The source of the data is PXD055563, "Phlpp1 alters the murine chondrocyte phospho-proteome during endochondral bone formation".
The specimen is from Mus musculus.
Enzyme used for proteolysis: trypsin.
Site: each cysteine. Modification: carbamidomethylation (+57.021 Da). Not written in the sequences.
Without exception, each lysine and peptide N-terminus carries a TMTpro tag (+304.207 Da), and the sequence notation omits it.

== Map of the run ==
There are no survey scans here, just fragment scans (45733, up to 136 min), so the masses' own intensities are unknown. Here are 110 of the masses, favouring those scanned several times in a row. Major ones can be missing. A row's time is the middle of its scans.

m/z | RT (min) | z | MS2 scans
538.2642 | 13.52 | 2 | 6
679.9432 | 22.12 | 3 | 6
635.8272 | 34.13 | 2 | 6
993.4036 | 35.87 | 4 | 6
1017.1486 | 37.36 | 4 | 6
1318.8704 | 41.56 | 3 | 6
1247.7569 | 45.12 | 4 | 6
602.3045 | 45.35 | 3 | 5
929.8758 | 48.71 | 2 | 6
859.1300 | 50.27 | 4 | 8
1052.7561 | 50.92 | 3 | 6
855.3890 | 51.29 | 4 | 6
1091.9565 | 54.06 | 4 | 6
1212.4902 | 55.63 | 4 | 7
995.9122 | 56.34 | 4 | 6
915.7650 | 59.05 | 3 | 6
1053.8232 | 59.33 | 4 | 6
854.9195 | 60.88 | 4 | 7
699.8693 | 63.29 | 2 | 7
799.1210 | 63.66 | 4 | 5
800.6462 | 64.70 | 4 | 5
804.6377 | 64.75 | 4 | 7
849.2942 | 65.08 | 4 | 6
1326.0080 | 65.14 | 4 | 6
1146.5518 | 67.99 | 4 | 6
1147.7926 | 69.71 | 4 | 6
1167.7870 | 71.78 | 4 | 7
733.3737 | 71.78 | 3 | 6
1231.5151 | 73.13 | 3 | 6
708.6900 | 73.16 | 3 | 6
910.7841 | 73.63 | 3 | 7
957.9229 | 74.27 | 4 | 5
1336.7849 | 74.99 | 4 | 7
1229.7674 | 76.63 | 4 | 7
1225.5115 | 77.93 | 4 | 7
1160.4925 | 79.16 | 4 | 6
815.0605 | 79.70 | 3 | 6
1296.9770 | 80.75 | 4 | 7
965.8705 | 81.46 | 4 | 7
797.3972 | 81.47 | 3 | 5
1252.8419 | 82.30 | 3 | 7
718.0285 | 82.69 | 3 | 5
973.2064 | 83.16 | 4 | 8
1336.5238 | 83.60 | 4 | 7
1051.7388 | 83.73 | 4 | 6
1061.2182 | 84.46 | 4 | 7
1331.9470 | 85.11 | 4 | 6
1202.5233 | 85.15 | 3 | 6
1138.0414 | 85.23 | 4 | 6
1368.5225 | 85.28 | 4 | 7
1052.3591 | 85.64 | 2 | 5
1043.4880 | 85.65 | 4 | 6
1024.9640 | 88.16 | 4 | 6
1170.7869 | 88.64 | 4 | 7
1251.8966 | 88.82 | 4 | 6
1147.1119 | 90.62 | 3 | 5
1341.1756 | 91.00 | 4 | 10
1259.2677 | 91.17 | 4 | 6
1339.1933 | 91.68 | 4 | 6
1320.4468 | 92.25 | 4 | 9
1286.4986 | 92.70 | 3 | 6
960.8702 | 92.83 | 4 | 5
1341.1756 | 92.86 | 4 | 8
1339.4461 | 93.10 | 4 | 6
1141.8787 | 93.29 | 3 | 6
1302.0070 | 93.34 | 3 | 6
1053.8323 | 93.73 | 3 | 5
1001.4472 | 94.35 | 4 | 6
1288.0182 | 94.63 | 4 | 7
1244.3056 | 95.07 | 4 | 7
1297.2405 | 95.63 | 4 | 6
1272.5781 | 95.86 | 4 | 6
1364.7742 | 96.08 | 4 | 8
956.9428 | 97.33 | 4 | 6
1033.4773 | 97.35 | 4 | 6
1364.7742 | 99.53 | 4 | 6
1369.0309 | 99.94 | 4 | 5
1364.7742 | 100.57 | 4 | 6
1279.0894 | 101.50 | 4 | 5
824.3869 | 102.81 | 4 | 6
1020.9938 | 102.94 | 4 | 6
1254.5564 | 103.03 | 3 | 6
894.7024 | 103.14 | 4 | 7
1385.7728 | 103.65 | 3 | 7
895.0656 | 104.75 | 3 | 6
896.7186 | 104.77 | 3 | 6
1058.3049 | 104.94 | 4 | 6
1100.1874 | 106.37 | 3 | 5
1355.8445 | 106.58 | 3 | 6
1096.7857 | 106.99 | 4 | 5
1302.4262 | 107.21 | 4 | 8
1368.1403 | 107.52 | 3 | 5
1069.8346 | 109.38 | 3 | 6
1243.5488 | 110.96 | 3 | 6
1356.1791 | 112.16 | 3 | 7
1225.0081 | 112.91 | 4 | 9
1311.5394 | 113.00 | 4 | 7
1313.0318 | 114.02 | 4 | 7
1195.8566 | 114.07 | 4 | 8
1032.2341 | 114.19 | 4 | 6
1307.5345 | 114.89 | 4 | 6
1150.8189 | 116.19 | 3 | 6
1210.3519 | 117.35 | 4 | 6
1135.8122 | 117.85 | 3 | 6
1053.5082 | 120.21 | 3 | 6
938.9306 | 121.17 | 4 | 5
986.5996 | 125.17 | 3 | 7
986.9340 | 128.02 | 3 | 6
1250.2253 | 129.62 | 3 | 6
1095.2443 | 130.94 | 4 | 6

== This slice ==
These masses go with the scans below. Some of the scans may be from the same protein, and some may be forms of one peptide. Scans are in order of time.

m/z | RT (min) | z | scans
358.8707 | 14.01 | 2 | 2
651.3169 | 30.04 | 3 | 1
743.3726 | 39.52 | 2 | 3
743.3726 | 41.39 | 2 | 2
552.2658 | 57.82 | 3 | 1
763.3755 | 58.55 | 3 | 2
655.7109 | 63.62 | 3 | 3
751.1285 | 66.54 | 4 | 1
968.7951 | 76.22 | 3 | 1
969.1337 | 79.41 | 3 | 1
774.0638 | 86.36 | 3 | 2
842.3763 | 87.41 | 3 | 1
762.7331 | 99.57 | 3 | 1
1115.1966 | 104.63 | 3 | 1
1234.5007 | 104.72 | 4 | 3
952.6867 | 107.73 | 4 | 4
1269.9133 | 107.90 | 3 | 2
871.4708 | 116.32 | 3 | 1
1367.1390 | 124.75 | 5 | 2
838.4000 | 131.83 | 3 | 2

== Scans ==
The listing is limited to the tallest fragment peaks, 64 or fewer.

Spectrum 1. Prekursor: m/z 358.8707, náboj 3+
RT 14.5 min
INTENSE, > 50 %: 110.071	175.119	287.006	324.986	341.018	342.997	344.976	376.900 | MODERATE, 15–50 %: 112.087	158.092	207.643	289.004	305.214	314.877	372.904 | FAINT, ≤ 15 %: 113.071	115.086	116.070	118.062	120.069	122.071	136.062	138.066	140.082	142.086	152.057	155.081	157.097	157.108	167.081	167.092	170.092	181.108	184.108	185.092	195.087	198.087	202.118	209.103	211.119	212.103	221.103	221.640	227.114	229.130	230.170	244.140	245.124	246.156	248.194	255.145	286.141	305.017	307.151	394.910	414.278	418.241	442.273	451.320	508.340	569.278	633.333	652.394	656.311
Putative peptide: HTNATAR
Reliability: probable
Other possibilities: none close
Labelled peaks:
110.071 → H immonium
112.087 → R-NH3 immonium
157.108 → y1-H2O
158.092 → y1-NH3
175.119 → y1
221.640 → b1(2+)
229.130 → y2-NH3
246.156 → y2
305.214 → intact tag
414.278 → a1
418.241 → y4
442.273 → b1
633.333 → y6

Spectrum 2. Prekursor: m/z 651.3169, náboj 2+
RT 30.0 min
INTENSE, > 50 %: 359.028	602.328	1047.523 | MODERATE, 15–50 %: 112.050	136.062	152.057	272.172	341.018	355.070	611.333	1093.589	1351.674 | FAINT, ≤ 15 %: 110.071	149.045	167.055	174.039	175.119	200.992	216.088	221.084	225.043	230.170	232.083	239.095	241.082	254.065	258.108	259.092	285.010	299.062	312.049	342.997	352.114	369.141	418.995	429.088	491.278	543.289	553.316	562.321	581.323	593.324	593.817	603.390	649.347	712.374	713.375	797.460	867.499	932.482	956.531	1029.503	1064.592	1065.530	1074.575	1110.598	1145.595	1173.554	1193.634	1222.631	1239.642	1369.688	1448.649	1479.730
Putative peptide: ADGTVNS(+79.97)PR as its M+1 isotope
Reliability: possible
Other possibilities: none close
Labelled peaks:
175.119 → y1
272.172 → y2
491.278 → b2
649.347 → b4
712.374 → y7-H3PO4
713.375 → y7-H3PO4+i

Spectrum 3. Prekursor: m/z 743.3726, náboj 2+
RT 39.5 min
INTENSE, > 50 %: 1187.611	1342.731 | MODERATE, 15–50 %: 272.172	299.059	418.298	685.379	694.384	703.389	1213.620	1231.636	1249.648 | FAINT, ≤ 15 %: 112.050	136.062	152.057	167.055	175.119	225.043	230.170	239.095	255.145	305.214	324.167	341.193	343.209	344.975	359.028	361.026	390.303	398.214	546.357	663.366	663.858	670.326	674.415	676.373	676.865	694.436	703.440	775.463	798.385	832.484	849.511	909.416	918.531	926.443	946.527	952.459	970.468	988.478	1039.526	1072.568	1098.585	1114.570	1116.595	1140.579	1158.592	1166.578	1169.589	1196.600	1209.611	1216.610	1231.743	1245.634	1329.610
Putative peptide: IQQTGNTS(+79.97)PR
Reliability: confident
Other possibilities: none close
Labelled peaks:
175.119 → y1
255.145 → y2-NH3
272.172 → y2
305.214 → intact tag
341.193 → y3-H3PO4
390.303 → a1
418.298 → b1
546.357 → b2
674.415 → b3
694.384 → parent-H3PO4(2+)
775.463 → b4
832.484 → b5
918.531 → a6
946.527 → b6
970.468 → y9-H3PO4
1116.595 → b8-H3PO4

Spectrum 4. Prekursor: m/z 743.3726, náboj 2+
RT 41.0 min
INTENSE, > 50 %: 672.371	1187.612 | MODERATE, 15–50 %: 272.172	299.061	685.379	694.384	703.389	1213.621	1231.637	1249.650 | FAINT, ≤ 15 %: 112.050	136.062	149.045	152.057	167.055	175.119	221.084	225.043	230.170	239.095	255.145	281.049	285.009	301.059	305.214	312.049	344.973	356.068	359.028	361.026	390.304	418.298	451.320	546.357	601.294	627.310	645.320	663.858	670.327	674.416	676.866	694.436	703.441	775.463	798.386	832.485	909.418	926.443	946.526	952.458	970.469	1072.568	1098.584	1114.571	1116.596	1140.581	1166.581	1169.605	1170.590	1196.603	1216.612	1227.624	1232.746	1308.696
Same precursor as scan 3. Shared peaks include scan 3's b1, b2, b3, b4, b5, b6, y1 and y2.
Putative peptide: IQQTGNTS(+79.97)PR
Reliability: confident
Other possibilities: none close
Labelled peaks:
175.119 → y1
255.145 → y2-NH3
272.172 → y2
305.214 → intact tag
390.304 → a1
418.298 → b1
546.357 → b2
674.416 → b3
694.384 → parent-H3PO4(2+)
775.463 → b4
832.485 → b5
946.526 → b6
970.469 → y9-H3PO4
1116.596 → b8-H3PO4

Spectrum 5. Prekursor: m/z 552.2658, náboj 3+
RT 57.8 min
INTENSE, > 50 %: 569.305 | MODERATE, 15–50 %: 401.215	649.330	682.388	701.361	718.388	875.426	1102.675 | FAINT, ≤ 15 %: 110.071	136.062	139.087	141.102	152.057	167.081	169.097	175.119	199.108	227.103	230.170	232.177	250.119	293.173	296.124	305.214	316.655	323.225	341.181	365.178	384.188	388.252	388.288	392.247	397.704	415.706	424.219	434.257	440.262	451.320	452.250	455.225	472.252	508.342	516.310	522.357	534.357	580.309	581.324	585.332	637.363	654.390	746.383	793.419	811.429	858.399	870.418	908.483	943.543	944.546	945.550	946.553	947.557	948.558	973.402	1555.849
Putative peptide: M(+15.99)QS(+79.97)PELPAPER
Reliability: confident
Other possibilities: none close
Labelled peaks:
141.102 → int PA-CO
169.097 → int PA
175.119 → y1
199.108 → int PE-CO
227.103 → int PE
305.214 → intact tag
384.188 → y3-NH3
397.704 → y7-NH3(2+)
401.215 → y3
452.250 → b1
455.225 → y4-NH3
472.252 → y4
516.310 → b2-CH4SO
569.305 → y5
580.309 → b2
649.330 → b3-H3PO4
682.388 → y6
746.383 → b4-H3PO4
793.419 → y7-H2O
811.429 → y7
875.426 → b5-H3PO4
908.483 → y8
973.402 → b5

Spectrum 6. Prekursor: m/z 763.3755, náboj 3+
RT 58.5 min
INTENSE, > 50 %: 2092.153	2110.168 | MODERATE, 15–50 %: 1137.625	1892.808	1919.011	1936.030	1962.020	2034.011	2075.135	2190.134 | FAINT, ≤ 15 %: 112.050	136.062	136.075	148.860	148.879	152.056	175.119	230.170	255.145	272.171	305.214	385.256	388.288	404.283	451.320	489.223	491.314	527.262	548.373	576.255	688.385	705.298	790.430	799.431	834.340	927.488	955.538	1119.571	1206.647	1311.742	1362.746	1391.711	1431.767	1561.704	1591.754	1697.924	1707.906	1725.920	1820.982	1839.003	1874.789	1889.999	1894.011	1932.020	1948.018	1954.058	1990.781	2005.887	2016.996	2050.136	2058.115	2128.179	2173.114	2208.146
Putative peptide: AERS(+79.97)RS(+79.97)PLQPTSEIPR
Reliability: probable
Other possibilities: none close
Labelled peaks:
175.119 → y1
255.145 → y2-NH3
272.171 → y2
305.214 → intact tag
385.256 → y3
527.262 → b6-H3PO4(2+)
576.255 → b6(2+)
799.431 → y7
927.488 → y8
1137.625 → y10
1206.647 → y11-H3PO4
1362.746 → y12-H3PO4
1391.711 → b9-H3PO4

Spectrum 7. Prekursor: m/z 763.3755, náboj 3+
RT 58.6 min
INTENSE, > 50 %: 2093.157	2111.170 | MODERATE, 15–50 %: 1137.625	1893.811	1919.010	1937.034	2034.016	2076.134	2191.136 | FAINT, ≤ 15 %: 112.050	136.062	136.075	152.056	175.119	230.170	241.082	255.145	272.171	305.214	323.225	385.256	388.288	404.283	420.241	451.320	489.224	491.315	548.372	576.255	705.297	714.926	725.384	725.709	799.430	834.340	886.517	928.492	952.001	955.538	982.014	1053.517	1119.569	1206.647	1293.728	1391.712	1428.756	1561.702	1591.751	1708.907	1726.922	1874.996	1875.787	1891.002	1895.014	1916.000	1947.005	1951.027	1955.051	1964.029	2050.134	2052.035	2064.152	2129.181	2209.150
The same precursor as scan 6 and at about the same time. Shared peaks include that scan's b6(2+), y1, y2, y3, y7 and y10.
Putative peptide: AERS(+79.97)RS(+79.97)PLQPTSEIPR
Reliability: probable
Other possibilities: none close
Labelled peaks:
175.119 → y1
255.145 → y2-NH3
272.171 → y2
305.214 → intact tag
385.256 → y3
576.255 → b6(2+)
799.430 → y7
886.517 → b5-H3PO4
1053.517 → b6-H3PO4
1137.625 → y10
1206.647 → y11-H3PO4
1391.712 → b9-H3PO4

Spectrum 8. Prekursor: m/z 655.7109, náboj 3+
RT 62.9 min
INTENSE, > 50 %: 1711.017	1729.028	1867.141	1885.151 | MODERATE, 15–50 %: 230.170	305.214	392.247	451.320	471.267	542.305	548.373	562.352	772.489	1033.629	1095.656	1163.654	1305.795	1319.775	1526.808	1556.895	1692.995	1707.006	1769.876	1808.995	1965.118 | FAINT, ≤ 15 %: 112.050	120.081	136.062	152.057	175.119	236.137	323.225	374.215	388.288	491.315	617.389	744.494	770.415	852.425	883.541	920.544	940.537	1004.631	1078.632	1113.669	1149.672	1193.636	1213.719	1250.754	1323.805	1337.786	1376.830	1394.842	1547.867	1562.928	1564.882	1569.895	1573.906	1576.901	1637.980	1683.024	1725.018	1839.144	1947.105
Putative peptide: SVAPLPPQRS(+79.97)PK
Reliability: confident
Other possibilities: none close
Labelled peaks:
305.214 → intact tag
392.247 → b1
451.320 → y1
491.315 → b2
548.373 → y2
562.352 → b3
617.389 → y3-H3PO4
744.494 → a5
772.489 → b5
1095.656 → y7-H3PO4
1193.636 → y7
1250.754 → b9
1305.795 → y9-H3PO4
1319.775 → b10-H3PO4
1376.830 → y10-H3PO4
1965.118 → parent

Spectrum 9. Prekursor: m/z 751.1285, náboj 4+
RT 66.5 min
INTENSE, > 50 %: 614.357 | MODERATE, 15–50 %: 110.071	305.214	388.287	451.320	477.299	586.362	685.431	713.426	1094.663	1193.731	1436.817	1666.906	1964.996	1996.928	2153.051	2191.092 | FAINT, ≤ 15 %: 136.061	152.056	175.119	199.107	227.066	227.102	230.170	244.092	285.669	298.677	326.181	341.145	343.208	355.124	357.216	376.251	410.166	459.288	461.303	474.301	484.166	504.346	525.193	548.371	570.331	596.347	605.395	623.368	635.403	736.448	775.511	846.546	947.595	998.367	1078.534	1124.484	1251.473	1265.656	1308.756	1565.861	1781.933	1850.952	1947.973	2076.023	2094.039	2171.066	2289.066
Putative peptide: ATHVPENS(+79.97)DTEQDVFTAKPAR
Reliability: confident
Other possibilities: none close
Labelled peaks:
110.071 → H immonium
175.119 → y1
199.107 → int PE-CO
227.102 → int PE
244.092 → int EN
298.677 → b3-H2O(2+)
305.214 → intact tag
326.181 → y3-NH3
341.145 → int PEN
343.208 → y3
357.216 → b4(2+)
376.251 → b1
459.288 → b2-H2O
474.301 → y6(2+)
477.299 → b2
504.346 → int AK
586.362 → a3
596.347 → b3-H2O
605.395 → int TAK
614.357 → b3
685.431 → a4
713.426 → b4
775.511 → y4
846.546 → y5
947.595 → y6
1094.663 → y7
1193.731 → y8
1308.756 → y9
1436.817 → y10
1565.861 → y11
1666.906 → y12
1781.933 → y13
1850.952 → y14-H3PO4
1964.996 → y15-H3PO4
2094.039 → y16-H3PO4
2191.092 → y17-H3PO4
2289.066 → y17

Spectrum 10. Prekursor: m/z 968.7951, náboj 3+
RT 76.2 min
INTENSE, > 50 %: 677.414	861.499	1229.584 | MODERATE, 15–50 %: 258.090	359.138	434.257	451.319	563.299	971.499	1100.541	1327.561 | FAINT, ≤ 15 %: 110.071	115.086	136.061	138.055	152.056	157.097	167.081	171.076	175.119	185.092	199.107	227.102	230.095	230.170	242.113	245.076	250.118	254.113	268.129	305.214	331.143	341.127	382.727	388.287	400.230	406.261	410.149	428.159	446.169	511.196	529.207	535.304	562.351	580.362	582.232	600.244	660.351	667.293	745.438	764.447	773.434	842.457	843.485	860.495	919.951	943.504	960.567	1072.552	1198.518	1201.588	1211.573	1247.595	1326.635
Putative peptide: EEPLS(+79.97)EEEPCTSTAVPSPEK
Reliability: confident
Other possibilities: none close
Labelled peaks:
157.097 → int PS-CO
167.081 → int PS-H2O
185.092 → int PS
199.107 → int EP-CO
227.102 → int EP
230.095 → int PC-CO
258.090 → int PC
305.214 → intact tag
341.127 → int PCT-H2O
359.138 → int PCT
382.727 → y4(2+)
406.261 → a1
434.257 → b1
446.169 → int PCTS
451.319 → y1
535.304 → a2
562.351 → y2-H2O
563.299 → b2
580.362 → y2
660.351 → b3
677.414 → y3
745.438 → a4
764.447 → y4
773.434 → b4
842.457 → b5-H3PO4
843.485 → y5-H2O
861.499 → y5
960.567 → y6
971.499 → b6-H3PO4
1100.541 → b7-H3PO4
1198.518 → b7
1229.584 → b8-H3PO4
1326.635 → b9-H3PO4
1327.561 → b8

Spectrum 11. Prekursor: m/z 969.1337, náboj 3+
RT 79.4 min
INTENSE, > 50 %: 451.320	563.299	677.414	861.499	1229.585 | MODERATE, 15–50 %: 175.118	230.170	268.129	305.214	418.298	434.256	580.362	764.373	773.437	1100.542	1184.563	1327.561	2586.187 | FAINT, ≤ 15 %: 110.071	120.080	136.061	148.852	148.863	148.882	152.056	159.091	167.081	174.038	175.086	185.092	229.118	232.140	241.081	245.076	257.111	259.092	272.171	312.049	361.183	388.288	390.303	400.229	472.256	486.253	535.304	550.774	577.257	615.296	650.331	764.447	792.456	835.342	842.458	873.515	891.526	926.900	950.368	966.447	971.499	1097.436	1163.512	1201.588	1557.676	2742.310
Putative peptide: EEPLS(+79.97)EEEPCTSTAVPSPEK as its M+1 isotope
Reliability: probable
Other possibilities: none close
Labelled peaks:
167.081 → int PS-H2O
185.092 → int PS
241.081 → int EE-H2O
259.092 → int EE
305.214 → intact tag
434.256 → b1
451.320 → y1
535.304 → a2
563.299 → b2
580.362 → y2
677.414 → y3
764.447 → y4
773.437 → b4
842.458 → b5-H3PO4
861.499 → y5
971.499 → b6-H3PO4
1100.542 → b7-H3PO4
1229.585 → b8-H3PO4
1327.561 → b8

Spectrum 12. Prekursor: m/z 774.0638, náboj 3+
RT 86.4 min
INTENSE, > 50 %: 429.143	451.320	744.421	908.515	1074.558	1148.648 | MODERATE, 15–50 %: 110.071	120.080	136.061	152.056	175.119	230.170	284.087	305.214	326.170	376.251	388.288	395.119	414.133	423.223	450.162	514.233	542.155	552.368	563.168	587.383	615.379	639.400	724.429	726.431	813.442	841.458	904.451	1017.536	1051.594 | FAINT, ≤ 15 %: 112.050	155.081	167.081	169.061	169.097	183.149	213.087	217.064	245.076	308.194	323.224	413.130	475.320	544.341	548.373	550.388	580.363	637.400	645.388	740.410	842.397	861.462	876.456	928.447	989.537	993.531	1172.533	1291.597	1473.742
Putative peptide: AVS(+79.97)AECLGPPLDSSTK
Reliability: confident
Other possibilities: none close
Labelled peaks:
155.081 → int GP
305.214 → intact tag
326.170 → int PLD
376.251 → b1
423.223 → int PPLD
451.320 → y1
475.320 → b2
544.341 → b3-H3PO4
552.368 → y2
615.379 → b4-H3PO4
639.400 → y3
726.431 → y4
744.421 → b5-H3PO4
841.458 → y5
842.397 → b5
904.451 → b6-H3PO4
1017.536 → b7-H3PO4
1051.594 → y7
1074.558 → b8-H3PO4
1148.648 → y8
1172.533 → b8

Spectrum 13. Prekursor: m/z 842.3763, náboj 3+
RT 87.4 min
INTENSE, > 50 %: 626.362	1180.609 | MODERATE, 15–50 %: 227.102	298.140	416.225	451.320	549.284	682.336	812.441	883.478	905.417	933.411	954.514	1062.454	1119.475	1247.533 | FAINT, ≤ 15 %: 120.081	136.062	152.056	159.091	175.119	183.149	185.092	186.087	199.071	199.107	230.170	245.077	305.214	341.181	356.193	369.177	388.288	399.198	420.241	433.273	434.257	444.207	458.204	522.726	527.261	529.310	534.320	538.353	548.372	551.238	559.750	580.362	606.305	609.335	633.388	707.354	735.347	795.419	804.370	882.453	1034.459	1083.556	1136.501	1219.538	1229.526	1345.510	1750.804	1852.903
Putative peptide: EDGES(+79.97)EEGQPEAAWPLPSGR
Reliability: confident
Other possibilities: none close
Labelled peaks:
159.091 → W immonium
175.119 → y1
185.092 → int PS
186.087 → int GQ
199.107 → int PE-CO
227.102 → int PE
298.140 → int PEA
305.214 → intact tag
369.177 → int PEAA
399.198 → y4-NH3
416.225 → y4
434.257 → b1
458.204 → int EAAW
529.310 → y5
549.284 → b2
606.305 → b3
609.335 → y6-NH3
626.362 → y6
707.354 → a4
735.347 → b4
795.419 → y7-NH3
804.370 → b5-H3PO4
812.441 → y7
883.478 → y8
933.411 → b6-H3PO4
954.514 → y9
1062.454 → b7-H3PO4
1083.556 → y10
1119.475 → b8-H3PO4
1180.609 → y11
1247.533 → b9-H3PO4
1345.510 → b9

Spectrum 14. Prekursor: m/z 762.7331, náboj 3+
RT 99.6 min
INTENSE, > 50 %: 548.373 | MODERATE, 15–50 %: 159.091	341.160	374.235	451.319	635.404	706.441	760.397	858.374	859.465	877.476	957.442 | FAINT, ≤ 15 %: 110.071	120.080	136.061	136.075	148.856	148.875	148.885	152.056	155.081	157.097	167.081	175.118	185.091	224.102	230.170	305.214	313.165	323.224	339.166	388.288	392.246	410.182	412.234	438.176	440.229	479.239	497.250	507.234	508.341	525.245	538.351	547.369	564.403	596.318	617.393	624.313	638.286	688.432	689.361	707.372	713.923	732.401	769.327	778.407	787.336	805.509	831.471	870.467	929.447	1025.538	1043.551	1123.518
Putative peptide: SPS(+79.97)MAVPSPGWVASPK
Reliability: probable
Other possibilities: none close
Labelled peaks:
155.081 → int PG
157.097 → int PS-CO
159.091 → W immonium
167.081 → int PS-H2O
185.091 → int PS
305.214 → intact tag
339.166 → int PSPG
341.160 → int PGW
392.246 → b1
440.229 → int PGWV
451.319 → y1
525.245 → int PSPGW
548.373 → y2
617.393 → y3-H2O
624.313 → int PSPGWV
635.404 → y3
638.286 → b3-H2O
688.432 → y4-H2O
689.361 → b4-H3PO4
706.441 → y4
760.397 → b5-H3PO4
769.327 → b4-H2O
787.336 → b4
805.509 → y5
858.374 → b5
859.465 → b6-H3PO4
929.447 → a6
957.442 → b6
1043.551 → b8-H3PO4
1123.518 → b8-H2O

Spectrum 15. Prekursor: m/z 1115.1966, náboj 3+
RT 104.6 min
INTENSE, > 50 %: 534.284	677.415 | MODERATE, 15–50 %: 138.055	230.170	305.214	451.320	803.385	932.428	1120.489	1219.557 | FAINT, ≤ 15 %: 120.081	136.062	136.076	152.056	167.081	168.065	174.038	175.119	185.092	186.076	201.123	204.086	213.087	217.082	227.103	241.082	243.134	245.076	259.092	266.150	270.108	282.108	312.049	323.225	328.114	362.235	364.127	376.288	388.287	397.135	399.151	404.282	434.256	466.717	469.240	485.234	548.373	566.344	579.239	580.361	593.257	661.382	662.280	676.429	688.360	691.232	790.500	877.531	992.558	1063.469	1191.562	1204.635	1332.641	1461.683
Putative peptide: GGDPGDEMGVLEVESPVS(+79.97)PDDSLPEK
Reliability: possible
Other possibilities: GGDPGDEMGVLEVES(+79.97)PVSPDDSLPEK [possible]
The fragments leave the site open.
Labelled peaks (first sequence):
167.081 → int SP-H2O
185.092 → int SP
201.123 → int SL
213.087 → int DP
217.082 → int ES
227.103 → int PE
243.134 → int LE
245.076 → int DE
270.108 → int GDP
305.214 → intact tag
328.114 → int PDD
362.235 → b1
364.127 → int PVS(+79.97)
399.151 → int PGDE
451.320 → y1
534.284 → b3
580.361 → y2
677.415 → y3
688.360 → b5
691.232 → int PVS(+79.97)PDD
790.500 → y4
803.385 → b6
877.531 → y5
932.428 → b7
992.558 → y6
1063.469 → b8
1120.489 → b9
1191.562 → a10
1204.635 → y8
1219.557 → b10
1332.641 → b11
1461.683 → b12

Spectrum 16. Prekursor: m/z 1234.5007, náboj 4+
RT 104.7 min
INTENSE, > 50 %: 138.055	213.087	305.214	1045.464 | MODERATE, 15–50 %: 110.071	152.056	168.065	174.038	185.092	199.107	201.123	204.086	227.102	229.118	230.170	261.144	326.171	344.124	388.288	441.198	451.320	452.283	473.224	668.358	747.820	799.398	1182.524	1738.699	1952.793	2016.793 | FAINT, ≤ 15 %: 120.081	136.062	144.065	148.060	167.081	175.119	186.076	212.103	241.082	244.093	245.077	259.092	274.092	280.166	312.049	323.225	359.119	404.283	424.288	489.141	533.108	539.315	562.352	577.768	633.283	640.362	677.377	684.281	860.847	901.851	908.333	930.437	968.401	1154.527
Putative peptide: FSEMMDHM(+15.99)GGDEDVDLPEVDGADDDSQDS(+79.97)DDEKMPDLE
Reliability: possible
Other possibilities: FSEMMDHM(+15.99)GGDEDVDLPEVDGADDDS(+79.97)QDSDDEKMPDLE [unlikely]
The fragments leave the site open.
Labelled peaks (first sequence):
110.071 → H immonium
120.081 → F immonium
148.060 → y1
244.093 → int DGA
261.144 → y2
305.214 → intact tag
326.171 → int DLP
359.119 → int GGDE
424.288 → a1
441.198 → int PEVD
452.283 → b1
473.224 → y4
539.315 → b2
640.362 → a3
668.358 → b3
677.377 → int DEK
799.398 → b4
901.851 → b13(2+)
930.437 → b5
1045.464 → b6
1154.527 → a7
1182.524 → b7
1738.699 → b13-CH4SO
1952.793 → b15-CH4SO
2016.793 → b15

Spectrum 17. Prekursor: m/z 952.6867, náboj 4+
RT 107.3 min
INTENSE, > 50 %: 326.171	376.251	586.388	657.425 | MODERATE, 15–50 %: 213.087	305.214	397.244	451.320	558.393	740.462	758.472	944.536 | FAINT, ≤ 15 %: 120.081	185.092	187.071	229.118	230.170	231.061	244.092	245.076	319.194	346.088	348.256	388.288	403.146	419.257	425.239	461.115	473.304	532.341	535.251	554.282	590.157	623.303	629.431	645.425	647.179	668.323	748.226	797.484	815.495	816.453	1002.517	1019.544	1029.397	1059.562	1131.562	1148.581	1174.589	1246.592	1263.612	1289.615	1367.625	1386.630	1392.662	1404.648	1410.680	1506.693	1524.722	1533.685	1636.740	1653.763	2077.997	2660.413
Putative peptide: APLATGEDDDDEVPDLVENFDEAS(+79.97)KNEAN
Reliability: confident
Other possibilities: none close
Labelled peaks:
120.081 → F immonium
185.092 → int PD-CO
187.071 → y2-NH3
213.087 → int PD
229.118 → int EV
231.061 → int DD
244.092 → int EN
245.076 → int ED
305.214 → intact tag
326.171 → int EVP
346.088 → int DDD
348.256 → a1
376.251 → b1
403.146 → int TGED
425.239 → int VPDL
461.115 → int DDDD
473.304 → b2
554.282 → int PDLVE
558.393 → a3
586.388 → b3
629.431 → a4
657.425 → b4
668.323 → int PDLVEN
740.462 → b5-H2O
758.472 → b5
797.484 → b6-H2O
815.495 → b6
944.536 → b7
1019.544 → y7-H3PO4
1059.562 → b8
1148.581 → y8-H3PO4
1174.589 → b9
1263.612 → y9-H3PO4
1289.615 → b10
1386.630 → b11-H2O
1404.648 → b11
1410.680 → y10-H3PO4
1524.722 → y11-H3PO4
1533.685 → b12
1653.763 → y12-H3PO4
2077.997 → y16-H3PO4

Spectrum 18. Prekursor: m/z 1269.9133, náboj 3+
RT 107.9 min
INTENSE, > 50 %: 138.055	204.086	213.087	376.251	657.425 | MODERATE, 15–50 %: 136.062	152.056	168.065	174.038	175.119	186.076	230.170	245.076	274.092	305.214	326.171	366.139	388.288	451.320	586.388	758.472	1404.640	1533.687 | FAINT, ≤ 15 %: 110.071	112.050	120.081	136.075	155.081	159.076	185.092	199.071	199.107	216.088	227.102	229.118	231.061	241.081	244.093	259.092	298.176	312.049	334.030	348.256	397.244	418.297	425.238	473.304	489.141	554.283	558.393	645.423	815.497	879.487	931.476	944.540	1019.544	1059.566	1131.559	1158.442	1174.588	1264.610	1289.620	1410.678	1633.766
Same neutral mass as scan 17, at another charge. Recurring here: scan 17's b5, b6, b7, b8, b9, b10, b11 and b12.
Putative peptide: APLATGEDDDDEVPDLVENFDEAS(+79.97)KNEAN
Reliability: probable
Other possibilities: APLATGEDDDDEVPDLVENFDEAS(+79.97)KNAEN [unlikely]
Two adjacent residues could be the other way round.
Labelled peaks (first sequence):
120.081 → F immonium
305.214 → intact tag
326.171 → int EVP
348.256 → a1
376.251 → b1
425.238 → int VPDL
473.304 → b2
554.283 → int PDLVE
558.393 → a3
586.388 → b3
657.425 → b4
758.472 → b5
815.497 → b6
879.487 → y5
944.540 → b7
1019.544 → y7-H3PO4
1059.566 → b8
1174.588 → b9
1289.620 → b10
1404.640 → b11
1410.678 → y10-H3PO4
1533.687 → b12

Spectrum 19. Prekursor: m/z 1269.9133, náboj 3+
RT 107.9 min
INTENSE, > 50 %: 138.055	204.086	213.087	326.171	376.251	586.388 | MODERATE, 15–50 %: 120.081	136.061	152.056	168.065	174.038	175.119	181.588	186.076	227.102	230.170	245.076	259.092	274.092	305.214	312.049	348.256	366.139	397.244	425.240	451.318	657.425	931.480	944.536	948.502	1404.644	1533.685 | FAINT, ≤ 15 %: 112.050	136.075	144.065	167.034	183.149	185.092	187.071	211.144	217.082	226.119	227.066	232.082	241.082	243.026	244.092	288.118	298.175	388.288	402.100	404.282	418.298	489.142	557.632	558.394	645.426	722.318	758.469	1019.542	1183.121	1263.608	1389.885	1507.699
The same precursor as scan 18 and at about the same time. Recurring here: that scan's b1, b3, b4, b5, b7, b11 and b12.
Putative peptide: APLATGEDDDDEVPDLVENFDEAS(+79.97)KNEAN
Reliability: probable
Other possibilities: none close
Labelled peaks:
120.081 → F immonium
187.071 → y2-NH3
288.118 → int TGE
305.214 → intact tag
326.171 → int EVP
348.256 → a1
376.251 → b1
425.240 → int VPDL
558.394 → a3
586.388 → b3
657.425 → b4
758.469 → b5
944.536 → b7
948.502 → y6-H3PO4
1019.542 → y7-H3PO4
1263.608 → y9-H3PO4
1404.644 → b11
1533.685 → b12

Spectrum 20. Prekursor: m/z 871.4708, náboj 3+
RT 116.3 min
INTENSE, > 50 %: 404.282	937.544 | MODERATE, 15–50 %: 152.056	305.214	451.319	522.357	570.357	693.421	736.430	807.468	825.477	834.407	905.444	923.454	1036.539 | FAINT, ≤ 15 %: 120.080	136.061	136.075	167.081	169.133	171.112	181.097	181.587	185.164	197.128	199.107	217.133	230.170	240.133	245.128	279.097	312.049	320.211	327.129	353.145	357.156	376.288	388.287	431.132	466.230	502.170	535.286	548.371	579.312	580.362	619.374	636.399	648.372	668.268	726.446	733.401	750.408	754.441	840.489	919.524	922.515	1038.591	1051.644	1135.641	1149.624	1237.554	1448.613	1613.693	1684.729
Putative peptide: VPS(+79.97)PSALLVDNPTPFGNAK
Reliability: confident
Other possibilities: none close
Labelled peaks:
120.080 → F immonium
171.112 → int PT-CO
181.097 → int PT-H2O
199.107 → int PT
217.133 → int PF-CO
245.128 → int PF
305.214 → intact tag
327.129 → int DNP
376.288 → a1
404.282 → b1
451.319 → y1
522.357 → y2
570.357 → b3-H3PO4
619.374 → y3-NH3
636.399 → y3
693.421 → y4
754.441 → b5-H3PO4
825.477 → b6-H3PO4
834.407 → b5-H2O
840.489 → y5
905.444 → b6-H2O
923.454 → b6
937.544 → y6
1036.539 → b7
1038.591 → y7
1051.644 → b8-H3PO4
1135.641 → y8
1149.624 → b8

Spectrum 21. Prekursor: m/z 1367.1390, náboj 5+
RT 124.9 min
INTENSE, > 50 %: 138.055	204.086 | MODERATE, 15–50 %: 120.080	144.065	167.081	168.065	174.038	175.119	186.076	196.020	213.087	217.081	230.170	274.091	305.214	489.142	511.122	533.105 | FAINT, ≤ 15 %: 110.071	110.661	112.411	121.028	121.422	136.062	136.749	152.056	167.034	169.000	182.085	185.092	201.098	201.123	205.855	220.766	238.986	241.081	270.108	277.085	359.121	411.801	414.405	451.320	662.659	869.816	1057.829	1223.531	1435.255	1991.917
Putative peptide: unidentified

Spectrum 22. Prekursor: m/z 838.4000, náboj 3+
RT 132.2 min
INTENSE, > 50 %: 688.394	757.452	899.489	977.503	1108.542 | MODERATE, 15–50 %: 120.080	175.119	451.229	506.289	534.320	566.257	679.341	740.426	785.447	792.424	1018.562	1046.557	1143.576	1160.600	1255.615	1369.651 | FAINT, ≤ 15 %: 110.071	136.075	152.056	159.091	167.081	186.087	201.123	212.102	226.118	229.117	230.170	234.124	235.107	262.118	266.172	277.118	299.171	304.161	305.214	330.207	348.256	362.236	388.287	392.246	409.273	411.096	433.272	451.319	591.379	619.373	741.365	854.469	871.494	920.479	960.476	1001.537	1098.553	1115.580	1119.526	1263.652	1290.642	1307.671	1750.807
Putative peptide: SNIS(+79.97)PNFNFMGQLLDFER
Reliability: confident
Other possibilities: none close
Labelled peaks:
120.080 → F immonium
175.119 → y1
186.087 → int GQ
201.123 → int LD-CO
212.102 → int PN
226.118 → y3(2+)
229.117 → int LD
234.124 → int NF-CO
262.118 → int NF
277.118 → int FE
299.171 → int GQL
304.161 → y2
305.214 → intact tag
392.246 → b1
451.229 → y3
506.289 → b2
566.257 → y4
591.379 → a3
619.373 → b3
679.341 → y5
688.394 → b4-H3PO4
785.447 → b5-H3PO4
792.424 → y6
899.489 → b6-H3PO4
920.479 → y7
960.476 → y8-NH3
977.503 → y8
1046.557 → b7-H3PO4
1108.542 → y9
1160.600 → b8-H3PO4
1255.615 → y10
1307.671 → b9-H3PO4
1369.651 → y11

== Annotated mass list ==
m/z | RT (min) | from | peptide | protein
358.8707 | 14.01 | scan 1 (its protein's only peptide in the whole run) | HTNATAR | Arpc2 (rests on one peptide)
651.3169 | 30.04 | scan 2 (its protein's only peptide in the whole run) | ADGTVNS(+79.97)PR as its M+1 isotope (only a guess) | Tbc1d4 (or a close relative), if the peptide is right (rests on one peptide)
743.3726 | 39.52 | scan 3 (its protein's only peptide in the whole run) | IQQTGNTS(+79.97)PR | Csnk1e (rests on one peptide)
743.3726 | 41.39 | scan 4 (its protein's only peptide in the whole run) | IQQTGNTS(+79.97)PR | Csnk1e (rests on one peptide)
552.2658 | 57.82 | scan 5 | M(+15.99)QS(+79.97)PELPAPER | Scrib
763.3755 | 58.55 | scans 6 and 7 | AERS(+79.97)RS(+79.97)PLQPTSEIPR | Rlim
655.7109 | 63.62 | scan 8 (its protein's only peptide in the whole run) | SVAPLPPQRS(+79.97)PK | Rtkn (rests on one peptide)
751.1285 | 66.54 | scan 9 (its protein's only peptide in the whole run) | ATHVPENS(+79.97)DTEQDVFTAKPAR | Znf106 (rests on one peptide)
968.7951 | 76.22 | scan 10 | EEPLS(+79.97)EEEPCTSTAVPSPEK | Nop58
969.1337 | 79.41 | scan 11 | EEPLS(+79.97)EEEPCTSTAVPSPEK as its M+1 isotope | Nop58
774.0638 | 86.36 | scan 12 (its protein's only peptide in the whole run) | AVS(+79.97)AECLGPPLDSSTK | Kif21b (rests on one peptide)
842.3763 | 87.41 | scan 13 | EDGES(+79.97)EEGQPEAAWPLPSGR | Scrib
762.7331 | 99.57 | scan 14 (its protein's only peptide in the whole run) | SPS(+79.97)MAVPSPGWVASPK | Bcl9l (rests on one peptide)
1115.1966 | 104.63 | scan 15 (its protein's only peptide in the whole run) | GGDPGDEMGVLEVESPVS(+79.97)PDDSLPEK (site uncertain) | Tbc1d4 (or a close relative) (rests on one peptide)
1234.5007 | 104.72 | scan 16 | FSEMMDHM(+15.99)GGDEDVDLPEVDGADDDSQDS(+79.97)DDEKMPDLE (site uncertain) | Ptges3
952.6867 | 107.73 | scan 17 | APLATGEDDDDEVPDLVENFDEAS(+79.97)KNEAN | Btf3
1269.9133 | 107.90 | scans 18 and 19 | APLATGEDDDDEVPDLVENFDEAS(+79.97)KNEAN | Btf3
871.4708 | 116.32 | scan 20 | VPS(+79.97)PSALLVDNPTPFGNAK | Sh3bp4
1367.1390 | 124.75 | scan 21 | unknown | -
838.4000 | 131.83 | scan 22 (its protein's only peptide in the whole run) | SNIS(+79.97)PNFNFMGQLLDFER | Dusp7 (or a close relative) (rests on one peptide)

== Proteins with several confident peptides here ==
- Scans 5 and 13: 2 peptides of Protein scribble homolog (Scrib, Q80U72). These scans cover residues 579-598 and 1483-1493 of its 1665 residues.